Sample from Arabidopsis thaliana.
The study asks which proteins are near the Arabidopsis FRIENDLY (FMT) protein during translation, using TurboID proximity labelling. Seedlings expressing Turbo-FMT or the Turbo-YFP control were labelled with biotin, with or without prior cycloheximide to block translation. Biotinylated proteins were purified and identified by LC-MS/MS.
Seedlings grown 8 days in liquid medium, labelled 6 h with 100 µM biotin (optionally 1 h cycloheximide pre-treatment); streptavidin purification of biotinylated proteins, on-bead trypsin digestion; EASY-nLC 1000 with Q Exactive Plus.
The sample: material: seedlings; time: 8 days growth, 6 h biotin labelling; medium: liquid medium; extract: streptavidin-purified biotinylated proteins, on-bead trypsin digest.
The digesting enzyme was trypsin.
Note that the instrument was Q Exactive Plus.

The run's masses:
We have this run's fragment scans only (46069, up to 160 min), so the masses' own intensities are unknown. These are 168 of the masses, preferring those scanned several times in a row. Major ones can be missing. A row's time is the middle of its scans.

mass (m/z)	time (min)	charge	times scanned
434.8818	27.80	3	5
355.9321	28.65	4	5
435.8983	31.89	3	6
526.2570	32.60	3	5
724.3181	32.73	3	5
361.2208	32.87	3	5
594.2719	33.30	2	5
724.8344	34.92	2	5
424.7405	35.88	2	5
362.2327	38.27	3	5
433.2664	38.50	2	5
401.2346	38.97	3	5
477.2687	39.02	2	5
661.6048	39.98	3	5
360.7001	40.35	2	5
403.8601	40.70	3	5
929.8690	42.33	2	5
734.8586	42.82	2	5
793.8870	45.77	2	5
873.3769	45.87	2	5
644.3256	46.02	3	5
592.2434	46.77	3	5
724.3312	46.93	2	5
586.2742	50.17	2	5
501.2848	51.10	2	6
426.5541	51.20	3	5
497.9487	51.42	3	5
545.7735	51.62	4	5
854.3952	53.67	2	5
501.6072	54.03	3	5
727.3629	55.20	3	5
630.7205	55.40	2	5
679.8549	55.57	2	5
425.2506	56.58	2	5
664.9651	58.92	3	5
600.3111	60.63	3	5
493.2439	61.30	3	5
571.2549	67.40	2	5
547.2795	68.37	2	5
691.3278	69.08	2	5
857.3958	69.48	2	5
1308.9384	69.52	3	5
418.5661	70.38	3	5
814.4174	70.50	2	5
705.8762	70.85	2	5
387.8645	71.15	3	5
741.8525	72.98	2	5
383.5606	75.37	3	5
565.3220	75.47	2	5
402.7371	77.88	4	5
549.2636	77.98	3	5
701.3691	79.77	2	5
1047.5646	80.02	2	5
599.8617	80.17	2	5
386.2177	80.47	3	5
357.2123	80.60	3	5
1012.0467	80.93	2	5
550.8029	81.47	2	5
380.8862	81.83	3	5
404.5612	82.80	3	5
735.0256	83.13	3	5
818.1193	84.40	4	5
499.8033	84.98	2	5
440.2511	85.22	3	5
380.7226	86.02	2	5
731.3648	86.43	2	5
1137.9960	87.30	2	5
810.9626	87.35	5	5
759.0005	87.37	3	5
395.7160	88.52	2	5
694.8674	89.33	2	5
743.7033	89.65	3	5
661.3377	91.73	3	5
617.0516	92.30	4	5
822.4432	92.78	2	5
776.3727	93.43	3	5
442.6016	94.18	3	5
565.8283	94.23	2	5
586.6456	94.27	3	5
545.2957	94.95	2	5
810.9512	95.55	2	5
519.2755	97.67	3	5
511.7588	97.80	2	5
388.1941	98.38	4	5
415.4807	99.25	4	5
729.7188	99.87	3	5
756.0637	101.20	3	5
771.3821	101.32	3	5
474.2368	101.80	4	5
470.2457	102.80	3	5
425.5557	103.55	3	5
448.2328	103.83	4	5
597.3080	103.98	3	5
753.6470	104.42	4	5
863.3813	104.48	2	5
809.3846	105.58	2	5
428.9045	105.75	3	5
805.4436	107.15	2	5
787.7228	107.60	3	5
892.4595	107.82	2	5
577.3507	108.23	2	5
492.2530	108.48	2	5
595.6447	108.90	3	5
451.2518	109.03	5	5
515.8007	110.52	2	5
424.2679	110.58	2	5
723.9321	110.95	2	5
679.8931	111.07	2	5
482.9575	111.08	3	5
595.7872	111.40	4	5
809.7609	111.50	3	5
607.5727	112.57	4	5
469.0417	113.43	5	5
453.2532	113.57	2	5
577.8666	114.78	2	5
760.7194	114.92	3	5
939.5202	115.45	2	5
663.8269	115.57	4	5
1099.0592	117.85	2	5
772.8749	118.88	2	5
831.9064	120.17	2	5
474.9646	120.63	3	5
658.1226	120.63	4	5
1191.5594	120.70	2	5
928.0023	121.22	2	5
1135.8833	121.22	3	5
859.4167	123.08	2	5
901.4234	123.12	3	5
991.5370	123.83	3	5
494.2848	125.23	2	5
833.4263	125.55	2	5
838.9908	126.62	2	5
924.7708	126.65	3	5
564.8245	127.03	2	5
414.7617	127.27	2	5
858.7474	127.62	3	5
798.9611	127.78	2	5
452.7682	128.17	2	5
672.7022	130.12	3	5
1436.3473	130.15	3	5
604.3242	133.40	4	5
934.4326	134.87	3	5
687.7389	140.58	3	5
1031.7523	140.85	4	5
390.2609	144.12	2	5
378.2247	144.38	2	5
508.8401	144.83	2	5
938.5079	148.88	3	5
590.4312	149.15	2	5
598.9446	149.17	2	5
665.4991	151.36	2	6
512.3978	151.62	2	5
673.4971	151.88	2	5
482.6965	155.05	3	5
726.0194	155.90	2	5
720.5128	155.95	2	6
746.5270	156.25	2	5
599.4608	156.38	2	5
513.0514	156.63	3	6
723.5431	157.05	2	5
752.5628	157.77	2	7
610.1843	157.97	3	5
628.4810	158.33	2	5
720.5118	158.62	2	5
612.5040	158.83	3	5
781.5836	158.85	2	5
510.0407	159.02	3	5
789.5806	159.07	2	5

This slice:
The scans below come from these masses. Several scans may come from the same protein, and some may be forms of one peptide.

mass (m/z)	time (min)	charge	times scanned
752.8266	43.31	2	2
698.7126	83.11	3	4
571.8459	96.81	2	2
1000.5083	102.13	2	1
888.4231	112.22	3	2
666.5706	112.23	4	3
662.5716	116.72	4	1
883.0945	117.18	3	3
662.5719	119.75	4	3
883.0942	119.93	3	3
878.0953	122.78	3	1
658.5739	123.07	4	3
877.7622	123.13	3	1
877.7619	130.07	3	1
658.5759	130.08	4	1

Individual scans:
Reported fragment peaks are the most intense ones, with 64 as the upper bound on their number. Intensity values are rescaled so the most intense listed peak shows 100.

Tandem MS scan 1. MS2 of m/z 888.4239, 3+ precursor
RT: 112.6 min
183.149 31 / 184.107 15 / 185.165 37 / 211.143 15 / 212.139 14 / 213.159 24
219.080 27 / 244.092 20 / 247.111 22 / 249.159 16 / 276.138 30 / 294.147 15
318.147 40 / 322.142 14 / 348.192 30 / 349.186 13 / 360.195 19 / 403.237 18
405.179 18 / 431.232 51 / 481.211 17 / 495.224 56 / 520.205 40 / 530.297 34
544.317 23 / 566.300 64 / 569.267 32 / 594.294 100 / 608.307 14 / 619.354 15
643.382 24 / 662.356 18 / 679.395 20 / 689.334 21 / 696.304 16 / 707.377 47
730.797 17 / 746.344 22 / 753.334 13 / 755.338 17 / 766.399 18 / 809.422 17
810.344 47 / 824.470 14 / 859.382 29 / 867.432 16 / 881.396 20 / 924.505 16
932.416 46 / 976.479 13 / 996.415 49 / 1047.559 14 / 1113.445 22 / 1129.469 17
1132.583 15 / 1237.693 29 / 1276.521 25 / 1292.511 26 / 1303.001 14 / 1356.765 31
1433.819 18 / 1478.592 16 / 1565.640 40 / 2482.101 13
Fragment annotation: 212.139 is b2-64, 276.138 is b2, 405.179 is b3, 520.205 is b4, 696.304 is y6, 753.334 is y7, 810.344 is y8, 859.382 is b7, 881.396 is y9, 996.415 is y10
Best match: M(+15.99)KEDPELKPILDEIDAGGPSAM(+31.99)MK
Assignment confidence: 20%
Other contenders: M(+15.99)KEDPELKPILDEIDAGGPSAMM(+31.99)K (15%)
The fragments leave the site open.

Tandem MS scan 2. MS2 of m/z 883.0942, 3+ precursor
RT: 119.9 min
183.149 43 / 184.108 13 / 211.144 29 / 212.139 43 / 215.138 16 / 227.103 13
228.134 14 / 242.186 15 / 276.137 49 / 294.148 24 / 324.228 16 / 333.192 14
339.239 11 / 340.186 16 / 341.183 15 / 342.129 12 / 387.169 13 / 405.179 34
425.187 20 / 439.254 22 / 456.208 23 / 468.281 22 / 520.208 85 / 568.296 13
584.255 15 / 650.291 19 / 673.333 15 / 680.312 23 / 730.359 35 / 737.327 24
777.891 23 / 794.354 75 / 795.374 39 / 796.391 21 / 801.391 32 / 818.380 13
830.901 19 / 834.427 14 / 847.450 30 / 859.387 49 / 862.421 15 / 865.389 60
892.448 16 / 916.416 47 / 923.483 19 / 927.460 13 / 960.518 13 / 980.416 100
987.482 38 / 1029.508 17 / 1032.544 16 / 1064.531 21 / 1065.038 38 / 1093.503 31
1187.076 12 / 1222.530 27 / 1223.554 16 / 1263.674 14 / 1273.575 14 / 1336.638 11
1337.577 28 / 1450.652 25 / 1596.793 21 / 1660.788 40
Fragment annotation: 183.149 is PI-28 internal, 211.144 is PI internal, 212.139 is b2-64, 227.103 is PE internal, 242.186 is LK internal, 276.137 is b2, 294.148 is y2, 324.228 is PIL internal, 339.239 is LKP internal, 340.186 is PEL internal, 341.183 is b3-64, 342.129 is EDP internal, 387.169 is b3-18, 405.179 is b3, 425.187 is y3, 439.254 is PILD internal, 456.208 is b4-64, 468.281 is PELK internal, 520.208 is b4, 568.296 is PILDE internal, 673.333 is y7-64, 680.312 is y6, 737.327 is y7, 777.891 is b13(2+), 794.354 is y8, 801.391 is y9-64, 830.901 is y16(2+), 834.427 is b14(2+), 859.387 is b7, 865.389 is y9, 916.416 is y10-64, 923.483 is b8-64, 927.460 is b16(2+), 980.416 is y10, 987.482 is b8, 1029.508 is y11-64, 1064.531 is y20(2+), 1065.038 is y20(2+) isotope, 1093.503 is y11, 1222.530 is y12, 1273.575 is y13-64, 1337.577 is y13, 1450.652 is y14, 1596.793 is y16-64, 1660.788 is y16
Best match: M(+15.99)KEDPELKPILDEIDAGGPSAMM(+15.99)K
Assignment confidence: 90%
Other contenders: M(+15.99)KEDPELKPILDEIDAGGPSAM(+15.99)MK (5%)
The fragments leave the site open.

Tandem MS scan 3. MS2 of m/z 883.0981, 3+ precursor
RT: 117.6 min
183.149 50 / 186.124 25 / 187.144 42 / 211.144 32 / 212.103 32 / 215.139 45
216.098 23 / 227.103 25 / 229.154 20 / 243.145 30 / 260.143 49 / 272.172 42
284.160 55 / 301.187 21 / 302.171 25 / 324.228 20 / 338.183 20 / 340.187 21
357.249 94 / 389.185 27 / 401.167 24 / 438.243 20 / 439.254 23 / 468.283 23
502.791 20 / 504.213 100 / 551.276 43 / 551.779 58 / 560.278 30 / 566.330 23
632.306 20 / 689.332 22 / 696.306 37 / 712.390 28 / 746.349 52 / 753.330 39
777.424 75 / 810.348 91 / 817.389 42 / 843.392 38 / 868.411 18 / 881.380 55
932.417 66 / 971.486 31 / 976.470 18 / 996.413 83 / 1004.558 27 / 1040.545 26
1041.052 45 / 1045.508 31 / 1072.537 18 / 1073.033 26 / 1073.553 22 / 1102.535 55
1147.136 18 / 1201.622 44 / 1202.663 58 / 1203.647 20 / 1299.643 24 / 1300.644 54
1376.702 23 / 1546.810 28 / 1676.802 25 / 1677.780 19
Fragment annotation: 212.103 is GGP internal, 260.143 is b2, 324.228 is PIL internal, 340.187 is PEL internal, 389.185 is b3, 439.254 is PILD internal, 468.283 is PELK internal, 504.213 is b4, 632.306 is y6-64, 689.332 is y7-64, 696.306 is y6, 746.349 is y8-64, 753.330 is y7, 810.348 is y8, 817.389 is y9-64, 843.392 is b7, 881.380 is y9, 932.417 is y10-64, 971.486 is b8, 996.413 is y10, 1072.537 is y20(2+), 1073.033 is y20(2+) isotope, 1676.802 is y16
Best match: MKEDPELKPILDEIDAGGPSAM(+15.99)M(+15.99)K
Assignment confidence: 90%

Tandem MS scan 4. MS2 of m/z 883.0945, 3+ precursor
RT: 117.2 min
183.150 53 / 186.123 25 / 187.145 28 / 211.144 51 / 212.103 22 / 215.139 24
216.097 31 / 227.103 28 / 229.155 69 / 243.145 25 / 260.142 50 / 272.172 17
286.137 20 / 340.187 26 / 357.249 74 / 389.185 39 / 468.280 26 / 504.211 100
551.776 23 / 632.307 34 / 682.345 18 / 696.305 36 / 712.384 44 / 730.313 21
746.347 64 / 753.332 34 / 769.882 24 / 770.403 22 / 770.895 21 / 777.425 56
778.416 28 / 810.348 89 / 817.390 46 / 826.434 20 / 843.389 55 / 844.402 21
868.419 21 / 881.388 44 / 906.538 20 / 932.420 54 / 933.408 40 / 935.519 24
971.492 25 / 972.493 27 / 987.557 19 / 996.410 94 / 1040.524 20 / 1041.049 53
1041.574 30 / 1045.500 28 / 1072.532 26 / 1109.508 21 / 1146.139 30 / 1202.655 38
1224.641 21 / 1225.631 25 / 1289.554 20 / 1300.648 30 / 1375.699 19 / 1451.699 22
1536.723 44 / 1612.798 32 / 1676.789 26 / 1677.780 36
Same precursor as scan 3 and at about the same time. Recurring here: that scan's b8, y6, y7, y8, y9, y10, y16 and y20(2+).
Fragment annotation: 212.103 is GGP internal, 260.142 is b2, 340.187 is PEL internal, 389.185 is b3, 468.280 is PELK internal, 504.211 is b4, 632.307 is y6-64, 696.305 is y6, 730.313 is b6, 746.347 is y8-64, 753.332 is y7, 810.348 is y8, 817.390 is y9-64, 826.434 is b14(2+), 843.389 is b7, 881.388 is y9, 971.492 is b8, 972.493 is b8 isotope, 996.410 is y10, 1045.500 is y11-64, 1072.532 is y20(2+), 1109.508 is y11, 1676.789 is y16, 1677.780 is y16 isotope
Best match: MKEDPELKPILDEIDAGGPSAM(+15.99)M(+15.99)K
Assignment confidence: 99%

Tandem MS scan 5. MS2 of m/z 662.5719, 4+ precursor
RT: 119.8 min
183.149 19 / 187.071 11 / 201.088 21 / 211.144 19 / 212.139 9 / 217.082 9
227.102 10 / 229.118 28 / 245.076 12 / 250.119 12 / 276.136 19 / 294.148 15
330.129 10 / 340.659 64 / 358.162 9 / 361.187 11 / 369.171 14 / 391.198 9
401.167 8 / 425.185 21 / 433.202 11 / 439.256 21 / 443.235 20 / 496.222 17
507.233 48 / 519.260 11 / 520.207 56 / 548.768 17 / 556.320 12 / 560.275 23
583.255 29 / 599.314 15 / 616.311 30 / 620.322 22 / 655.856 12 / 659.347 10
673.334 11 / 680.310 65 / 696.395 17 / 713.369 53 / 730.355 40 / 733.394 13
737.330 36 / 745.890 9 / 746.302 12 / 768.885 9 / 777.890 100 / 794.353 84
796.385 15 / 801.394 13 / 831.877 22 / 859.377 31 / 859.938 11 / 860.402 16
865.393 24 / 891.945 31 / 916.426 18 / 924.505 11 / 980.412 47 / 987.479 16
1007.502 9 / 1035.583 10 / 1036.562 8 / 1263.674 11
Same neutral mass as scan 2, in a different charge state and at about the same time. Shared peaks include that scan's b13(2+), y2, y3, y6, y7, y8, y9 and y10.
Fragment annotation: 183.149 is PI-28 internal, 187.071 is DA internal, 211.144 is PI internal, 212.139 is b2-64, 217.082 is ED-28 internal, 227.102 is PE internal, 229.118 is LD internal, 245.076 is ED internal, 276.136 is b2, 294.148 is y2, 340.659 is y6(2+), 358.162 is LDE internal, 361.187 is y3-64, 369.171 is y7(2+), 425.185 is y3, 433.202 is y9(2+), 439.256 is PILD internal, 496.222 is y4, 519.260 is y5-64, 520.207 is b4, 583.255 is y5, 599.314 is b10(2+), 616.311 is y6-64, 655.856 is b11(2+), 673.334 is y7-64, 680.310 is y6, 713.369 is b12(2+), 730.355 is y8-64, 737.330 is y7, 746.302 is b6, 768.885 is b13-18(2+), 777.890 is b13(2+), 794.353 is y8, 801.394 is y9-64, 859.377 is b7, 865.393 is y9, 891.945 is b15(2+), 980.412 is y10, 987.479 is b8, 1007.502 is y19-17(2+)
Best match: M(+15.99)KEDPELKPILDEIDAGGPSAMM(+15.99)K
Assignment confidence: 95%
Other contenders: M(+15.99)KEDPELKPILDEIDAGGPSAM(+15.99)MK (5%)
The fragments leave the site open.

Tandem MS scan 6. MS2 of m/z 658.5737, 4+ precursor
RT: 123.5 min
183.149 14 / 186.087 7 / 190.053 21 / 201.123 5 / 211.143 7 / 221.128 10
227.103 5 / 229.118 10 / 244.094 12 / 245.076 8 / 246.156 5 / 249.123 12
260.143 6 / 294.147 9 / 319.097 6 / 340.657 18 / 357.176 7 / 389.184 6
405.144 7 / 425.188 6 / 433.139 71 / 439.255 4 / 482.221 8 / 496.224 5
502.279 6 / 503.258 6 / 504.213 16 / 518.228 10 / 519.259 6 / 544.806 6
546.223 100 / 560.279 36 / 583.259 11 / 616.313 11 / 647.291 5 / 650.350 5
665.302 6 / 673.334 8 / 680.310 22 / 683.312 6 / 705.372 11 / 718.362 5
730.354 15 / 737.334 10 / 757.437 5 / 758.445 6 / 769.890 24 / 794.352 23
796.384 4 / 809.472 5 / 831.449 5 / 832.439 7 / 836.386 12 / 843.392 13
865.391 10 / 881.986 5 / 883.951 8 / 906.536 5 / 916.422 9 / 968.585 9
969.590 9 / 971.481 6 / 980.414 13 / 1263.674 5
Compared with scan 5, the neutral mass is about 15.99 Da lighter. Shared peaks include scan 5's y4, y5, y6, y6(2+), y7, y8, y9 and y10. Shifted by that mass, divided by the ion's charge: scan 5's b2 to 260.143, b4 to 504.213, b7 to 843.392, b8 to 971.481, b12(2+) to 705.372.
Fragment annotation: 186.087 is AGG internal, 244.094 is b4-17(2+), 260.143 is b2, 294.147 is y2, 340.657 is y6(2+), 357.176 is IDAG internal, 389.184 is b3, 425.188 is y3, 439.255 is PILD internal, 496.224 is y4, 504.213 is b4, 519.259 is y5-64, 583.259 is y5, 616.313 is y6-64, 673.334 is y7-64, 680.310 is y6, 705.372 is b12(2+), 730.354 is y8-64, 737.334 is y7, 769.890 is b13(2+), 794.352 is y8, 843.392 is b7, 865.391 is y9, 883.951 is b15(2+), 916.422 is y10-64, 971.481 is b8, 980.414 is y10
Best match: MKEDPELKPILDEIDAGGPSAMM(+15.99)K
Assignment confidence: 90%
Other contenders: MKEDPELKPILDEIDAGGPSAM(+15.99)MK (10%)
The fragments leave the site open.

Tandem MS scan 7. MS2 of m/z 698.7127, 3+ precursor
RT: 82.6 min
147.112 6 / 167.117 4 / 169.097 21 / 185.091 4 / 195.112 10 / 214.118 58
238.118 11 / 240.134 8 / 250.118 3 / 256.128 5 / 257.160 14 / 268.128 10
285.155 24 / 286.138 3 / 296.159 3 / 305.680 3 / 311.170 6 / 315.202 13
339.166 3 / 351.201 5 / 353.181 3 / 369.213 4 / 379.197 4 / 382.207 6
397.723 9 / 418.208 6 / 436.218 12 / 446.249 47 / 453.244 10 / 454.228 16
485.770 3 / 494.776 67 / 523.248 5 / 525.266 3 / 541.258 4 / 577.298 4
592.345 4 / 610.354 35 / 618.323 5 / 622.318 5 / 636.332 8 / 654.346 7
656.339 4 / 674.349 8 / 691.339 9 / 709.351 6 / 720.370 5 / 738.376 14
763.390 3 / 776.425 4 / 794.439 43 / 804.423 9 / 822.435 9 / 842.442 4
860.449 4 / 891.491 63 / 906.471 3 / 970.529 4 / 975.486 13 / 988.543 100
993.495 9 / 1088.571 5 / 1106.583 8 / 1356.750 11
Fragment annotation: no ion series assigned
Best match: unknown

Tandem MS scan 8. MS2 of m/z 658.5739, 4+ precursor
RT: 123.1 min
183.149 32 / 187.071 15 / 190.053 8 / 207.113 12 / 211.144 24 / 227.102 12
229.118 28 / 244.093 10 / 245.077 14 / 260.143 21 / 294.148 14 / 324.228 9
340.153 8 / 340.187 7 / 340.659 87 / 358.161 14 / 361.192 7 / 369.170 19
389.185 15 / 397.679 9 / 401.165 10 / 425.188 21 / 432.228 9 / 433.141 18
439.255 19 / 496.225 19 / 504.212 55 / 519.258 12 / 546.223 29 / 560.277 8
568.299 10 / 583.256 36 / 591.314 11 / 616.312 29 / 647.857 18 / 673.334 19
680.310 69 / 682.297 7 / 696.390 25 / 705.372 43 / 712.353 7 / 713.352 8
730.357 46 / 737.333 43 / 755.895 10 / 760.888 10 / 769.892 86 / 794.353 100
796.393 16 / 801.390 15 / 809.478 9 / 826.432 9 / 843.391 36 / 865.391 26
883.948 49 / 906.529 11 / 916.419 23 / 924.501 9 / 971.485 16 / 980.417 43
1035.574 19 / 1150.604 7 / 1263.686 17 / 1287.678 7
Same precursor as scan 6 and at about the same time. Shared peaks include that scan's y4, y5, y6, y6(2+), y7, y8, y9 and y10.
Fragment annotation: 183.149 is PI-28 internal, 187.071 is DA internal, 211.144 is PI internal, 227.102 is PE internal, 229.118 is LD internal, 244.093 is DAG internal, 245.077 is ED internal, 260.143 is b2, 294.148 is y2, 324.228 is PIL internal, 340.153 is LDE-18 internal, 340.187 is PEL internal, 340.659 is y6(2+), 358.161 is LDE internal, 361.192 is a3, 369.170 is y7(2+), 389.185 is b3, 397.679 is y8(2+), 425.188 is y3, 432.228 is y4-64, 439.255 is PILD internal, 496.225 is y4, 504.212 is b4, 519.258 is y5-64, 568.299 is PILDE internal, 583.256 is y5, 591.314 is b10(2+), 616.312 is y6-64, 647.857 is b11(2+), 673.334 is y7-64, 680.310 is y6, 705.372 is b12(2+), 730.357 is y8-64, 737.333 is y7, 760.888 is b13-18(2+), 769.892 is b13(2+), 794.353 is y8, 801.390 is y9-64, 826.432 is b14(2+), 843.391 is b7, 865.391 is y9, 883.948 is b15(2+), 916.419 is y10-64, 971.485 is b8, 980.417 is y10
Best match: MKEDPELKPILDEIDAGGPSAMM(+15.99)K
Assignment confidence: 95%

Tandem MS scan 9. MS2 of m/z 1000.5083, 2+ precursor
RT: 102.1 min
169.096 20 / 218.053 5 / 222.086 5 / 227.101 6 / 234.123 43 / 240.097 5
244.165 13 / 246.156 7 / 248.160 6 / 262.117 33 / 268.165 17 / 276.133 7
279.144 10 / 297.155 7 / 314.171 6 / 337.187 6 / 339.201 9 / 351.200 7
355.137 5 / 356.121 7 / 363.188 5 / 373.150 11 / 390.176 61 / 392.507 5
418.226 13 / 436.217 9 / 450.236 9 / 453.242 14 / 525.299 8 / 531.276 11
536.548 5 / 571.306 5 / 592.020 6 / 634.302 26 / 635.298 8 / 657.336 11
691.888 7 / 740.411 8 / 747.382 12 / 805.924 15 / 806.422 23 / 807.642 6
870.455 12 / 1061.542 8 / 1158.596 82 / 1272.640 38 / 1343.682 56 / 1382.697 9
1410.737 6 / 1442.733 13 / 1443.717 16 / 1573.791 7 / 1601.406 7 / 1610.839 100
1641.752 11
Fragment annotation: 169.096 is PA internal, 234.123 is a2, 244.165 is y2, 262.117 is b2, 268.165 is PAV internal, 276.133 is FQ internal, 297.155 is QPA internal, 314.171 is y3-17, 339.201 is PAVA internal, 373.150 is b3-17, 390.176 is b3, 418.226 is y4, 453.242 is PAVAN internal, 525.299 is PNSLI internal, 531.276 is y10(2+), 634.302 is y6, 657.336 is b6, 747.382 is y7, 805.924 is y16(2+), 806.422 is y16(2+) isotope, 1061.542 is y10, 1158.596 is y11, 1272.640 is y12, 1343.682 is y13, 1442.733 is y14, 1610.839 is y16
Best match: NFQPAVANPNSLITDSSPK
Assignment confidence: 99%

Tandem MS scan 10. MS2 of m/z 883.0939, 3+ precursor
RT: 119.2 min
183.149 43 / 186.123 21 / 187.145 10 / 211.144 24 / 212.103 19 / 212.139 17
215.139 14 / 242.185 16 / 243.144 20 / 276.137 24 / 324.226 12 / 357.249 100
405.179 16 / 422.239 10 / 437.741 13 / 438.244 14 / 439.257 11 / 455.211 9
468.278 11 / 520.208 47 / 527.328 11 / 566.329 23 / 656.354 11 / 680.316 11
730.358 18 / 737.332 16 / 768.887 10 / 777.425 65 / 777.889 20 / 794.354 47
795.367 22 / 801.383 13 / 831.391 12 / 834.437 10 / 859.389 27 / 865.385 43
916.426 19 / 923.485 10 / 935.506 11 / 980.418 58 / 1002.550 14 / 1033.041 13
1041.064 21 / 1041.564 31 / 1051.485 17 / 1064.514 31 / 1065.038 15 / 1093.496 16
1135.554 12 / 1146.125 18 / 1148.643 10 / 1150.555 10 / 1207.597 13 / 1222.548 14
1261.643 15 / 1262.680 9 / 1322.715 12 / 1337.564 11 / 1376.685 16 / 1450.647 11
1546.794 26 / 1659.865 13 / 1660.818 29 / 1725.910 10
Same precursor as scan 2. A modification may sit on another residue here, which would move the fragments between the two sites. Shared peaks include that scan's y8, y9, y10, y11, y12, y13, y14 and y16.
Fragment annotation: 212.103 is GGP internal, 212.139 is b2-64, 276.137 is b2, 324.226 is PIL internal, 405.179 is b3, 439.257 is PILD internal, 455.211 is DPEL internal, 468.278 is PELK internal, 520.208 is b4, 680.316 is y6, 730.358 is y8-64, 737.332 is y7, 768.887 is b13-18(2+), 777.889 is b13(2+), 794.354 is y8, 831.391 is a7, 834.437 is b14(2+), 859.389 is b7, 865.385 is y9, 923.485 is b8-64, 980.418 is y10, 1093.496 is y11, 1222.548 is y12, 1337.564 is y13, 1450.647 is y14, 1660.818 is y16
Best match: M(+15.99)KEDPELKPILDEIDAGGPSAM(+15.99)MK
Assignment confidence: 55%
Other contenders: M(+15.99)KEDPELKPILDEIDAGGPSAMM(+15.99)K (45%)
The fragments leave the site open.

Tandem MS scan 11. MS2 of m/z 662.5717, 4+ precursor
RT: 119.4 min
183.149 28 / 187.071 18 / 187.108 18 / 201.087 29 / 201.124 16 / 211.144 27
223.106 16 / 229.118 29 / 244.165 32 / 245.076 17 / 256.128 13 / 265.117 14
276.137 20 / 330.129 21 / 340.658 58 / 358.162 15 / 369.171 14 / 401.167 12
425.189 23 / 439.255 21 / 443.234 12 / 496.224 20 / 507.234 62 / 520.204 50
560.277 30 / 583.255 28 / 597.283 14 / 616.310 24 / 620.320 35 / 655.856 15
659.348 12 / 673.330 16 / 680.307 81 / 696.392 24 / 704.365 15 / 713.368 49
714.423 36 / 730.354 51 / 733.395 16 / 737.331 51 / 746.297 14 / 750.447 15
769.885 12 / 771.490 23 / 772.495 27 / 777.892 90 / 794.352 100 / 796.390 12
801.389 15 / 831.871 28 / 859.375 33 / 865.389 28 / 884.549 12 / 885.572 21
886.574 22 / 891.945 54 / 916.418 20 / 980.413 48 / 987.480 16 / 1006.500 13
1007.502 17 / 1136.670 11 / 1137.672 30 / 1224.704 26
Same precursor as scan 5 and at about the same time. The peaks in common include that scan's y5, y6, y6(2+), y7, y7(2+), y8, y9 and y10.
Fragment annotation: 183.149 is PI-28 internal, 187.071 is DA internal, 201.124 is LD-28 internal, 211.144 is PI internal, 229.118 is LD internal, 245.076 is ED internal, 256.128 is PSA internal, 276.137 is b2, 340.658 is y6(2+), 358.162 is LDE internal, 369.171 is y7(2+), 425.189 is y3, 439.255 is PILD internal, 496.224 is y4, 520.204 is b4, 583.255 is y5, 616.310 is y6-64, 655.856 is b11(2+), 673.330 is y7-64, 680.307 is y6, 704.365 is b12-18(2+), 713.368 is b12(2+), 730.354 is y8-64, 737.331 is y7, 746.297 is b6, 777.892 is b13(2+), 794.352 is y8, 801.389 is y9-64, 859.375 is b7, 865.389 is y9, 891.945 is b15(2+), 916.418 is y10-64, 980.413 is y10, 987.480 is b8, 1007.502 is y19-17(2+)
Best match: M(+15.99)KEDPELKPILDEIDAGGPSAMM(+15.99)K
Assignment confidence: 60%
Other contenders: M(+15.99)KEDPELKPILDEIDAGGPSAM(+15.99)MK (40%)
The fragments leave the site open.

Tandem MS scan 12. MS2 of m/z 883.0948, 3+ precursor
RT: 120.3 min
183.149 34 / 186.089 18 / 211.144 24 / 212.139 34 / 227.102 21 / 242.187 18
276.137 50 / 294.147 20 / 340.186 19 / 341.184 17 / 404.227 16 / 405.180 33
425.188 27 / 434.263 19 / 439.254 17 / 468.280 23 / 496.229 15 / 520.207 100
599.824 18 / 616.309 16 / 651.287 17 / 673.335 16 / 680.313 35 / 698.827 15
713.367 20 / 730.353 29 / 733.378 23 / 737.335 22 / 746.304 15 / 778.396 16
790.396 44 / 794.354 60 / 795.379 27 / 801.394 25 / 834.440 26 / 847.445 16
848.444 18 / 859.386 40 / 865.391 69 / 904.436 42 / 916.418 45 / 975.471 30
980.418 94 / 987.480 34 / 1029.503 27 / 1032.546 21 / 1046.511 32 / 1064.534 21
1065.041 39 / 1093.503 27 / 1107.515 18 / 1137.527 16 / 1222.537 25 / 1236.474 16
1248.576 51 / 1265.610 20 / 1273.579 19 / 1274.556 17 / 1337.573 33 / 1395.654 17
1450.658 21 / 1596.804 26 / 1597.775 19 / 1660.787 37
The same precursor as scan 2 and at about the same time. The peaks in common include scan 2's y9, y10, y11, y12, y13, y14, y16 and y20(2+).
Fragment annotation: 183.149 is PI-28 internal, 186.089 is AGG internal, 211.144 is PI internal, 212.139 is b2-64, 227.102 is PE internal, 242.187 is LK internal, 276.137 is b2, 294.147 is y2, 340.186 is PEL internal, 341.184 is b3-64, 405.180 is b3, 425.188 is y3, 439.254 is PILD internal, 468.280 is PELK internal, 496.229 is y4, 520.207 is b4, 616.309 is y6-64, 673.335 is y7-64, 680.313 is y6, 713.367 is b12(2+), 730.353 is y8-64, 737.335 is y7, 746.304 is b6, 794.354 is y8, 801.394 is y9-64, 834.440 is b14(2+), 859.386 is b7, 865.391 is y9, 916.418 is y10-64, 975.471 is b18-18(2+), 980.418 is y10, 987.480 is b8, 1029.503 is y11-64, 1064.534 is y20(2+), 1065.041 is y20(2+) isotope, 1093.503 is y11, 1222.537 is y12, 1273.579 is y13-64, 1337.573 is y13, 1450.658 is y14, 1596.804 is y16-64, 1660.787 is y16
Best match: M(+15.99)KEDPELKPILDEIDAGGPSAMM(+15.99)K
Assignment confidence: 95%
Other contenders: M(+15.99)KEDPELKPILDEIDAGGPSAM(+15.99)MK (5%)
The fragments leave the site open.

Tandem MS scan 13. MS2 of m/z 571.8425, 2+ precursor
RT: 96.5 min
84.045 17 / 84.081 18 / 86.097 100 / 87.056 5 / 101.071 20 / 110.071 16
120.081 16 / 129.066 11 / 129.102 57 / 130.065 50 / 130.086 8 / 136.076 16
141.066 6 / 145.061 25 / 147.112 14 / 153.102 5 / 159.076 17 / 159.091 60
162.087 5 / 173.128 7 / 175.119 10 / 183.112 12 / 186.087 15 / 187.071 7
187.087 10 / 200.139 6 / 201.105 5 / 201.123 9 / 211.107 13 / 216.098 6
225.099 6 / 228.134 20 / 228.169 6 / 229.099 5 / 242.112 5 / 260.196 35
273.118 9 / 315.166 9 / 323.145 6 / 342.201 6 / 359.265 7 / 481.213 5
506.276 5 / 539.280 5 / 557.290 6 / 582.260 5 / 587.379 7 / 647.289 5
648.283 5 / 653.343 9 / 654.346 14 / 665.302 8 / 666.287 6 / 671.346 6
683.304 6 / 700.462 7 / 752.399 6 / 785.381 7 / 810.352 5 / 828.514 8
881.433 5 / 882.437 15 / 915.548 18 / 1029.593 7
Fragment annotation: 84.045 is imm(E-18), 84.081 is imm(K-17), 86.097 is imm(L/I), 87.056 is imm(N), 101.071 is imm(Q), 200.139 is a2, 211.107 is b2-17, 228.134 is b2, 260.196 is y2, 315.166 is b3, 342.201 is LEV internal, 359.265 is y3, 539.280 is b5-17, 587.379 is y5, 700.462 is y6, 828.514 is y7, 915.548 is y8, 1029.593 is y9
Best match: LNSQLEVVKL
Assignment confidence: 99%

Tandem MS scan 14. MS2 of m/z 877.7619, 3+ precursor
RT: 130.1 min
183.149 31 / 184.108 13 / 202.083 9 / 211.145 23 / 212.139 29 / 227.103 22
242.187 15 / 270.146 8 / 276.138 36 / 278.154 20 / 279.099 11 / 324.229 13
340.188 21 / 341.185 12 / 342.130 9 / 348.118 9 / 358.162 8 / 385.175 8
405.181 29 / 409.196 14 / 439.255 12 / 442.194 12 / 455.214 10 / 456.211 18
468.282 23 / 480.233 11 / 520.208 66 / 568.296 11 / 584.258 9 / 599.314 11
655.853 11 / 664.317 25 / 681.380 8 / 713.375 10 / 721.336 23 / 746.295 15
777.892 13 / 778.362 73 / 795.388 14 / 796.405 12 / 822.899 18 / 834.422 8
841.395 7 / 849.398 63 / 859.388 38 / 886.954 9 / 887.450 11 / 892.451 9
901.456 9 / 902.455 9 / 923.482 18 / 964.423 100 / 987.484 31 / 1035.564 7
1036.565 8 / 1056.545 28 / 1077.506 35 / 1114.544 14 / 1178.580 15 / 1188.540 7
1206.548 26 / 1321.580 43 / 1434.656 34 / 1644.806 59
Compared with scan 5, this peptide measures about 15.99 Da lighter. The peaks in common include that scan's b4, b6, b7, b8, b10(2+), b11(2+), b12(2+) and b13(2+). Shifted by that mass: scan 5's y2 to 278.154, y3 to 409.196, y4 to 480.233, y6 to 664.317, y7 to 721.336.
Fragment annotation: 183.149 is PI-28 internal, 211.145 is PI internal, 212.139 is b2-64, 227.103 is PE internal, 242.187 is LK internal, 276.138 is b2, 278.154 is y2, 324.229 is PIL internal, 340.188 is PEL internal, 341.185 is b3-64, 342.130 is EDP internal, 358.162 is LDE internal, 405.181 is b3, 409.196 is y3, 439.255 is PILD internal, 455.214 is DPEL internal, 456.211 is b4-64, 468.282 is PELK internal, 480.233 is y4, 520.208 is b4, 568.296 is PILDE internal, 599.314 is b10(2+), 655.853 is b11(2+), 664.317 is y6, 681.380 is PILDEI internal, 713.375 is b12(2+), 721.336 is y7, 746.295 is b6, 777.892 is b13(2+), 778.362 is y8, 795.388 is b7-64, 822.899 is y16(2+), 834.422 is b14(2+), 849.398 is y9, 859.388 is b7, 886.954 is y17(2+), 887.450 is y17(2+) isotope, 923.482 is b8-64, 964.423 is y10, 987.484 is b8, 1056.545 is y20(2+), 1077.506 is y11, 1178.580 is y22(2+), 1188.540 is y12-18, 1206.548 is y12, 1321.580 is y13, 1434.656 is y14, 1644.806 is y16
Best match: M(+15.99)KEDPELKPILDEIDAGGPSAMMK
Assignment confidence: 99%

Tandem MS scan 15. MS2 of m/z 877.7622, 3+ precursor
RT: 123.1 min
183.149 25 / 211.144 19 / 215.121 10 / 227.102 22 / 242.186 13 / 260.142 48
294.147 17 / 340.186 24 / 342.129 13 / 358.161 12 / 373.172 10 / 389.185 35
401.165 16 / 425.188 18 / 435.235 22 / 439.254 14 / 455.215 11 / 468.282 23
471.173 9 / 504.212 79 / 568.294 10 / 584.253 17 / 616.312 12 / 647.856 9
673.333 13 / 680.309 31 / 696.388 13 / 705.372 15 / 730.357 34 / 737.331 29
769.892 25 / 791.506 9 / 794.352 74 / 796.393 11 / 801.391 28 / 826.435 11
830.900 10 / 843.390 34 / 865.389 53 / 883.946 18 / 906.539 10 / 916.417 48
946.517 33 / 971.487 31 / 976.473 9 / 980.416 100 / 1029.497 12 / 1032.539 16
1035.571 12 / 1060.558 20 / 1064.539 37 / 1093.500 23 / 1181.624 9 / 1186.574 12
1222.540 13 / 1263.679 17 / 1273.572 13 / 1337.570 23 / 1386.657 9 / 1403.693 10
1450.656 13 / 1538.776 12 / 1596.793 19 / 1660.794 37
The same neutral mass as scan 6, in a different charge state and at about the same time. The peaks in common include that scan's b15(2+), y2, y3, y6, y7, y8, y9 and y10.
Fragment annotation: 183.149 is PI-28 internal, 211.144 is PI internal, 227.102 is PE internal, 242.186 is LK internal, 260.142 is b2, 294.147 is y2, 340.186 is PEL internal, 342.129 is EDP internal, 358.161 is LDE internal, 373.172 is KED internal, 389.185 is b3, 425.188 is y3, 439.254 is PILD internal, 455.215 is DPEL internal, 468.282 is PELK internal, 471.173 is EDPE internal, 504.212 is b4, 568.294 is PILDE internal, 616.312 is y6-64, 647.856 is b11(2+), 673.333 is y7-64, 680.309 is y6, 705.372 is b12(2+), 730.357 is y8-64, 737.331 is y7, 769.892 is b13(2+), 794.352 is y8, 801.391 is y9-64, 826.435 is b14(2+), 830.900 is y16(2+), 843.390 is b7, 865.389 is y9, 883.946 is b15(2+), 916.417 is y10-64, 971.487 is b8, 980.416 is y10, 1029.497 is y11-64, 1032.539 is y20-64(2+), 1064.539 is y20(2+), 1093.500 is y11, 1181.624 is b10, 1186.574 is y22(2+), 1222.540 is y12, 1273.572 is y13-64, 1337.570 is y13, 1386.657 is y14-64, 1450.656 is y14, 1538.776 is b13, 1596.793 is y16-64, 1660.794 is y16
Best match: MKEDPELKPILDEIDAGGPSAMM(+15.99)K
Assignment confidence: 90%
Other contenders: MKEDPELKPILDEIDAGGPSAM(+15.99)MK (5%)
The fragments leave the site open.

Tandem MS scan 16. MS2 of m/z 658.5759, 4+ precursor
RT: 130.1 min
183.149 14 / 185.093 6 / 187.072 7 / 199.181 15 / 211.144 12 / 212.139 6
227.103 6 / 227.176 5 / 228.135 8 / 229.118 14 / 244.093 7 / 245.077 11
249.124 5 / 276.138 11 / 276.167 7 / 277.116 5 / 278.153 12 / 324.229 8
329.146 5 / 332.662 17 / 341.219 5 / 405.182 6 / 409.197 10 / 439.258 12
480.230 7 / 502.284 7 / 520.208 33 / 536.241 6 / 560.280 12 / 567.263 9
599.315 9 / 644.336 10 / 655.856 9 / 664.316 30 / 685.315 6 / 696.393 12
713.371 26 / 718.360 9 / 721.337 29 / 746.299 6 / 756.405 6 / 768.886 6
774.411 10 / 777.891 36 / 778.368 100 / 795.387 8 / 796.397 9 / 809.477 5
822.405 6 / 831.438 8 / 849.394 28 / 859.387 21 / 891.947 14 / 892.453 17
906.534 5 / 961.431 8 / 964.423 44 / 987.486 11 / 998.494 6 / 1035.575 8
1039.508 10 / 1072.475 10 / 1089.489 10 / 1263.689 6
Same neutral mass as scan 14, in a different charge state and at about the same time. Recurring here: scan 14's y2, y3, y4, y6, y7, y8, y9 and y10.
Fragment annotation: 183.149 is PI-28 internal, 185.093 is PS internal, 187.072 is DA internal, 199.181 is IL-28 internal, 211.144 is PI internal, 212.139 is b2-64, 227.103 is PE internal, 227.176 is IL internal, 229.118 is LD internal, 244.093 is DAG internal, 245.077 is ED internal, 276.138 is b2, 278.153 is y2, 324.229 is PIL internal, 332.662 is y6(2+), 405.182 is b3, 409.197 is y3, 439.258 is PILD internal, 480.230 is y4, 520.208 is b4, 567.263 is y5, 599.315 is b10(2+), 655.856 is b11(2+), 664.316 is y6, 713.371 is b12(2+), 721.337 is y7, 746.299 is b6, 768.886 is b13-18(2+), 777.891 is b13(2+), 778.368 is y8, 795.387 is b7-64, 849.394 is y9, 859.387 is b7, 891.947 is b15(2+), 892.453 is b15(2+) isotope, 964.423 is y10, 987.486 is b8
Best match: M(+15.99)KEDPELKPILDEIDAGGPSAMMK
Assignment confidence: 99%

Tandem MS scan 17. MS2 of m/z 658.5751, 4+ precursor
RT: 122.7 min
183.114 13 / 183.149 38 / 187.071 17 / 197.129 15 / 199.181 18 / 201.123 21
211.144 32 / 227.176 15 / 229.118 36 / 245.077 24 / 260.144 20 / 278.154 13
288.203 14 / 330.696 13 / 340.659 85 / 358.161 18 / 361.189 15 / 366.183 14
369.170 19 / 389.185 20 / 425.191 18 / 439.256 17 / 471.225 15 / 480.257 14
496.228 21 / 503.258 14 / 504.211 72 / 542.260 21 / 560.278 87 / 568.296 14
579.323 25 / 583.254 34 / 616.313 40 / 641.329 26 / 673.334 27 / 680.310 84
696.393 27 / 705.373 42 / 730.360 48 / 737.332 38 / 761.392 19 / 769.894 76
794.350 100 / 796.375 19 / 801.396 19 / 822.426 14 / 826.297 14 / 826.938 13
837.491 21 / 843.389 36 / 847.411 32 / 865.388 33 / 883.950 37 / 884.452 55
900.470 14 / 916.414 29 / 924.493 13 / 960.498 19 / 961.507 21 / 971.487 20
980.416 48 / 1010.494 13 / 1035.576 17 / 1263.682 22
The same precursor as scan 8 and at about the same time. A modification may sit on another residue here, which would move the fragments between the two sites. Shared peaks include scan 8's y5, y6, y6(2+), y7, y7(2+), y8, y9 and y10.
Fragment annotation: 183.149 is PI-28 internal, 187.071 is DA internal, 199.181 is IL-28 internal, 201.123 is LD-28 internal, 211.144 is PI internal, 227.176 is IL internal, 229.118 is LD internal, 245.077 is ED internal, 260.144 is b2, 278.154 is y2, 340.659 is y6(2+), 358.161 is LDE internal, 361.189 is a3, 369.170 is y7(2+), 389.185 is b3, 425.191 is y3, 439.256 is PILD internal, 496.228 is y4, 504.211 is b4, 568.296 is PILDE internal, 583.254 is y5, 616.313 is y6-64, 673.334 is y7-64, 680.310 is y6, 705.373 is b12(2+), 730.360 is y8-64, 737.332 is y7, 769.894 is b13(2+), 794.350 is y8, 801.396 is y9-64, 843.389 is b7, 865.388 is y9, 883.950 is b15(2+), 884.452 is b15(2+) isotope, 916.414 is y10-64, 971.487 is b8, 980.416 is y10
Best match: MKEDPELKPILDEIDAGGPSAM(+15.99)MK
Assignment confidence: 80%
Other contenders: MKEDPELKPILDEIDAGGPSAMM(+15.99)K (15%)
The fragments leave the site open.

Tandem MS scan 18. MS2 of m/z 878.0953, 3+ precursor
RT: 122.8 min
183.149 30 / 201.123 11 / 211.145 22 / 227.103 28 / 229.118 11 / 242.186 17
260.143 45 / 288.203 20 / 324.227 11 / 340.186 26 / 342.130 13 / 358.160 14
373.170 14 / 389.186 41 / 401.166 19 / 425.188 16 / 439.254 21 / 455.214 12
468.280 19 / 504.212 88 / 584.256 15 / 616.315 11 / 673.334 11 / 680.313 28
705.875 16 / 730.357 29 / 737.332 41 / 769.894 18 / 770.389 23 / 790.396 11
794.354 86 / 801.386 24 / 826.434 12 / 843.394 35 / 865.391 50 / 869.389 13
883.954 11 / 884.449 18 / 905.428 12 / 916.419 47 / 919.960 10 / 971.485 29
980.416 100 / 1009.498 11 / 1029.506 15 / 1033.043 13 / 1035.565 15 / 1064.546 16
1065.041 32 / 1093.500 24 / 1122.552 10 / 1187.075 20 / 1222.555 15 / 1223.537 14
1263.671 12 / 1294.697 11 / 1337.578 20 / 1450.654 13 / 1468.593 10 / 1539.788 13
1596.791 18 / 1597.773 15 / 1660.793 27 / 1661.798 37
Fragment annotation: 183.149 is PI-28 internal, 201.123 is LD-28 internal, 211.145 is PI internal, 227.103 is PE internal, 229.118 is LD internal, 242.186 is LK internal, 260.143 is b2, 324.227 is PIL internal, 340.186 is PEL internal, 342.130 is EDP internal, 358.160 is LDE internal, 373.170 is KED internal, 389.186 is b3, 425.188 is y3, 439.254 is PILD internal, 455.214 is DPEL internal, 468.280 is PELK internal, 504.212 is b4, 616.315 is y6-64, 673.334 is y7-64, 680.313 is y6, 730.357 is y8-64, 737.332 is y7, 769.894 is b13(2+), 794.354 is y8, 826.434 is b14(2+), 843.394 is b7, 865.391 is y9, 883.954 is b15(2+), 884.449 is b15(2+) isotope, 916.419 is y10-64, 971.485 is b8, 980.416 is y10, 1029.506 is y11-64, 1064.546 is y20(2+), 1065.041 is y20(2+) isotope, 1093.500 is y11, 1222.555 is y12, 1294.697 is b11, 1337.578 is y13, 1450.654 is y14, 1596.791 is y16-64, 1660.793 is y16, 1661.798 is y16 isotope
Best match: MKEDPELKPILDEIDAGGPSAMM(+15.99)K as its M+1 isotope
Assignment confidence: 50%
Other contenders: MKEDPELKPILDEIDAGGPSAM(+15.99)MK as its M+1 isotope (50%)
The fragments leave the site open.

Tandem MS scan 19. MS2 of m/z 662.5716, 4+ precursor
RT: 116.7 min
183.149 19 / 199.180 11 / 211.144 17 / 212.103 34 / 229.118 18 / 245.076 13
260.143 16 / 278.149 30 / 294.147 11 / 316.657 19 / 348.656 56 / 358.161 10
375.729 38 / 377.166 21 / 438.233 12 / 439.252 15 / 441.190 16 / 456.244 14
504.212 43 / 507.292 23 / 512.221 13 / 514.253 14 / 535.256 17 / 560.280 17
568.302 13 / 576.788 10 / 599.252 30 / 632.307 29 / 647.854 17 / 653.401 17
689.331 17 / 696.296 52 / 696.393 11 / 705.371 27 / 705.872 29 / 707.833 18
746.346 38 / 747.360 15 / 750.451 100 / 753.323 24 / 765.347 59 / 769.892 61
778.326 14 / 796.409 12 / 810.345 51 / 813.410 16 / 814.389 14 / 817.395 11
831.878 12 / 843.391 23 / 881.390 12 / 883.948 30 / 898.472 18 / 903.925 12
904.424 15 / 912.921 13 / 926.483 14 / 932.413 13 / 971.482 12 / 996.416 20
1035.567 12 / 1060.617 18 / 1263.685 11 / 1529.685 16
Same neutral mass as scan 4, at another charge and at about the same time. Shared peaks include scan 4's b2, b4, b7, b8, y7, y8, y9 and y10.
Fragment annotation: 212.103 is GGP internal, 260.143 is b2, 294.147 is y2, 316.657 is y6-64(2+), 348.656 is y6(2+), 358.161 is LDE internal, 377.166 is y7(2+), 439.252 is PILD internal, 504.212 is b4, 512.221 is y4, 535.256 is y5-64, 599.252 is y5, 632.307 is y6-64, 647.854 is b11(2+), 689.331 is y7-64, 705.371 is b12(2+), 705.872 is b12(2+) isotope, 746.346 is y8-64, 753.323 is y7, 769.892 is b13(2+), 810.345 is y8, 843.391 is b7, 881.390 is y9, 883.948 is b15(2+), 932.413 is y10-64, 971.482 is b8, 996.416 is y10
Best match: MKEDPELKPILDEIDAGGPSAM(+15.99)M(+15.99)K
Assignment confidence: 99%

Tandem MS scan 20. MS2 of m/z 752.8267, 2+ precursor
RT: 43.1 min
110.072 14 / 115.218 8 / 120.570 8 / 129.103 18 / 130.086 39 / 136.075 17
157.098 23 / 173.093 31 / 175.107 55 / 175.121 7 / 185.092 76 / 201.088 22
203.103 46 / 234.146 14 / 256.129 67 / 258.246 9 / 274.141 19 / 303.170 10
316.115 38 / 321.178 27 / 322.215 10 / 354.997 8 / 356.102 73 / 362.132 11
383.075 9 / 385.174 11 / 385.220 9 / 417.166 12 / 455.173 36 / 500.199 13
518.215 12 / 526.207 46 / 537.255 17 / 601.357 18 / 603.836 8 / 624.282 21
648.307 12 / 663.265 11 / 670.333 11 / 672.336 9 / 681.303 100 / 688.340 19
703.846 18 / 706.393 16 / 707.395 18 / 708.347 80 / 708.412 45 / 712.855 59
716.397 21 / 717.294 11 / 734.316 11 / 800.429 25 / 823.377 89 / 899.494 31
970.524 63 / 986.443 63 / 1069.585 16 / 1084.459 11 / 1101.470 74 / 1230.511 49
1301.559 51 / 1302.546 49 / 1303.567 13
Fragment annotation: no ion series assigned
Best match: no confident match

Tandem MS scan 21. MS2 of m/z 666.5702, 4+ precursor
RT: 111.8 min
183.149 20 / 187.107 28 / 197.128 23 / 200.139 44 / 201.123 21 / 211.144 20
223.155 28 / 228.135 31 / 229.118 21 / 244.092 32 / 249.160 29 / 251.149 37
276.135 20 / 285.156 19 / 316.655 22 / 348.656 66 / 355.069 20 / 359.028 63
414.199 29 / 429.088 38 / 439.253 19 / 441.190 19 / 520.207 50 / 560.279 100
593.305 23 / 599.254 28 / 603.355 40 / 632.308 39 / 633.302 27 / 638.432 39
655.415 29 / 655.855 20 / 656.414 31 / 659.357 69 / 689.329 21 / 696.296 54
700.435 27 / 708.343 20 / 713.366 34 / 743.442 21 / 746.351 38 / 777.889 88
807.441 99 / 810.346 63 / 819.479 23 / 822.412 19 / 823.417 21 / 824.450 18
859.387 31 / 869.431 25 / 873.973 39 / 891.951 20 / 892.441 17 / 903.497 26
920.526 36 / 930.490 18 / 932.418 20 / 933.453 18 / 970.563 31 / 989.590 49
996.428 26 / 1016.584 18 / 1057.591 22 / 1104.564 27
Fragment annotation: 244.092 is DAG internal, 276.135 is b2, 348.656 is y6(2+), 439.253 is PILD internal, 441.190 is y3, 520.207 is b4, 599.254 is y5, 655.855 is b11(2+), 696.296 is y6, 713.366 is b12(2+), 777.889 is b13(2+), 810.346 is y8, 859.387 is b7, 891.951 is b15(2+), 996.428 is y10
Best match: M(+15.99)KEDPELKPILDEIDAGGPSAMM(+31.99)K
Assignment confidence: 45%
Other contenders: M(+15.99)KEDPELKPILDEIDAGGPSAM(+31.99)MK (45%)
The fragments leave the site open.

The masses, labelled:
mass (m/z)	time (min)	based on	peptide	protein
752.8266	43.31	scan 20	unknown	-
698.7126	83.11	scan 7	unknown	-
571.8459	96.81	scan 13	LNSQLEVVKL	AKR2A
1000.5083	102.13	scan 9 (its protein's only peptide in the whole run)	NFQPAVANPNSLITDSSPK	CDC27B (rests on one peptide)
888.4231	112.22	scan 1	M(+15.99)KEDPELKPILDEIDAGGPSAM(+31.99)MK (only a guess)	AKR2A, if the peptide is right
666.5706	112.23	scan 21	M(+15.99)KEDPELKPILDEIDAGGPSAMM(+31.99)K (site uncertain)	AKR2A
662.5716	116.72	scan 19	MKEDPELKPILDEIDAGGPSAM(+15.99)M(+15.99)K	AKR2A
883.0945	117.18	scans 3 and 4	MKEDPELKPILDEIDAGGPSAM(+15.99)M(+15.99)K	AKR2A
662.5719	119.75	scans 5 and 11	M(+15.99)KEDPELKPILDEIDAGGPSAMM(+15.99)K (site uncertain)	AKR2A
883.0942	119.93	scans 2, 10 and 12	M(+15.99)KEDPELKPILDEIDAGGPSAMM(+15.99)K (site uncertain)	AKR2A
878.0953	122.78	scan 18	MKEDPELKPILDEIDAGGPSAMM(+15.99)K as its M+1 isotope (site uncertain)	AKR2A
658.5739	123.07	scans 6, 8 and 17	MKEDPELKPILDEIDAGGPSAMM(+15.99)K	AKR2A
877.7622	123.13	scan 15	MKEDPELKPILDEIDAGGPSAMM(+15.99)K (site uncertain)	AKR2A
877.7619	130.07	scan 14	M(+15.99)KEDPELKPILDEIDAGGPSAMMK	AKR2A
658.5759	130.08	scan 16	M(+15.99)KEDPELKPILDEIDAGGPSAMMK	AKR2A

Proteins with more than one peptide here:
- Scans 2, 3, 4, 5, 6, 8, 10, 11, 12, 13, 14, 15, 16, 17, 18, 19 and 21: 2 peptides of Ankyrin repeat domain-containing protein 2A (AKR2A, Q9SAR5). These scans cover residues 155-178 and 326-335 of its 342 residues. Scan 1 may belong here too.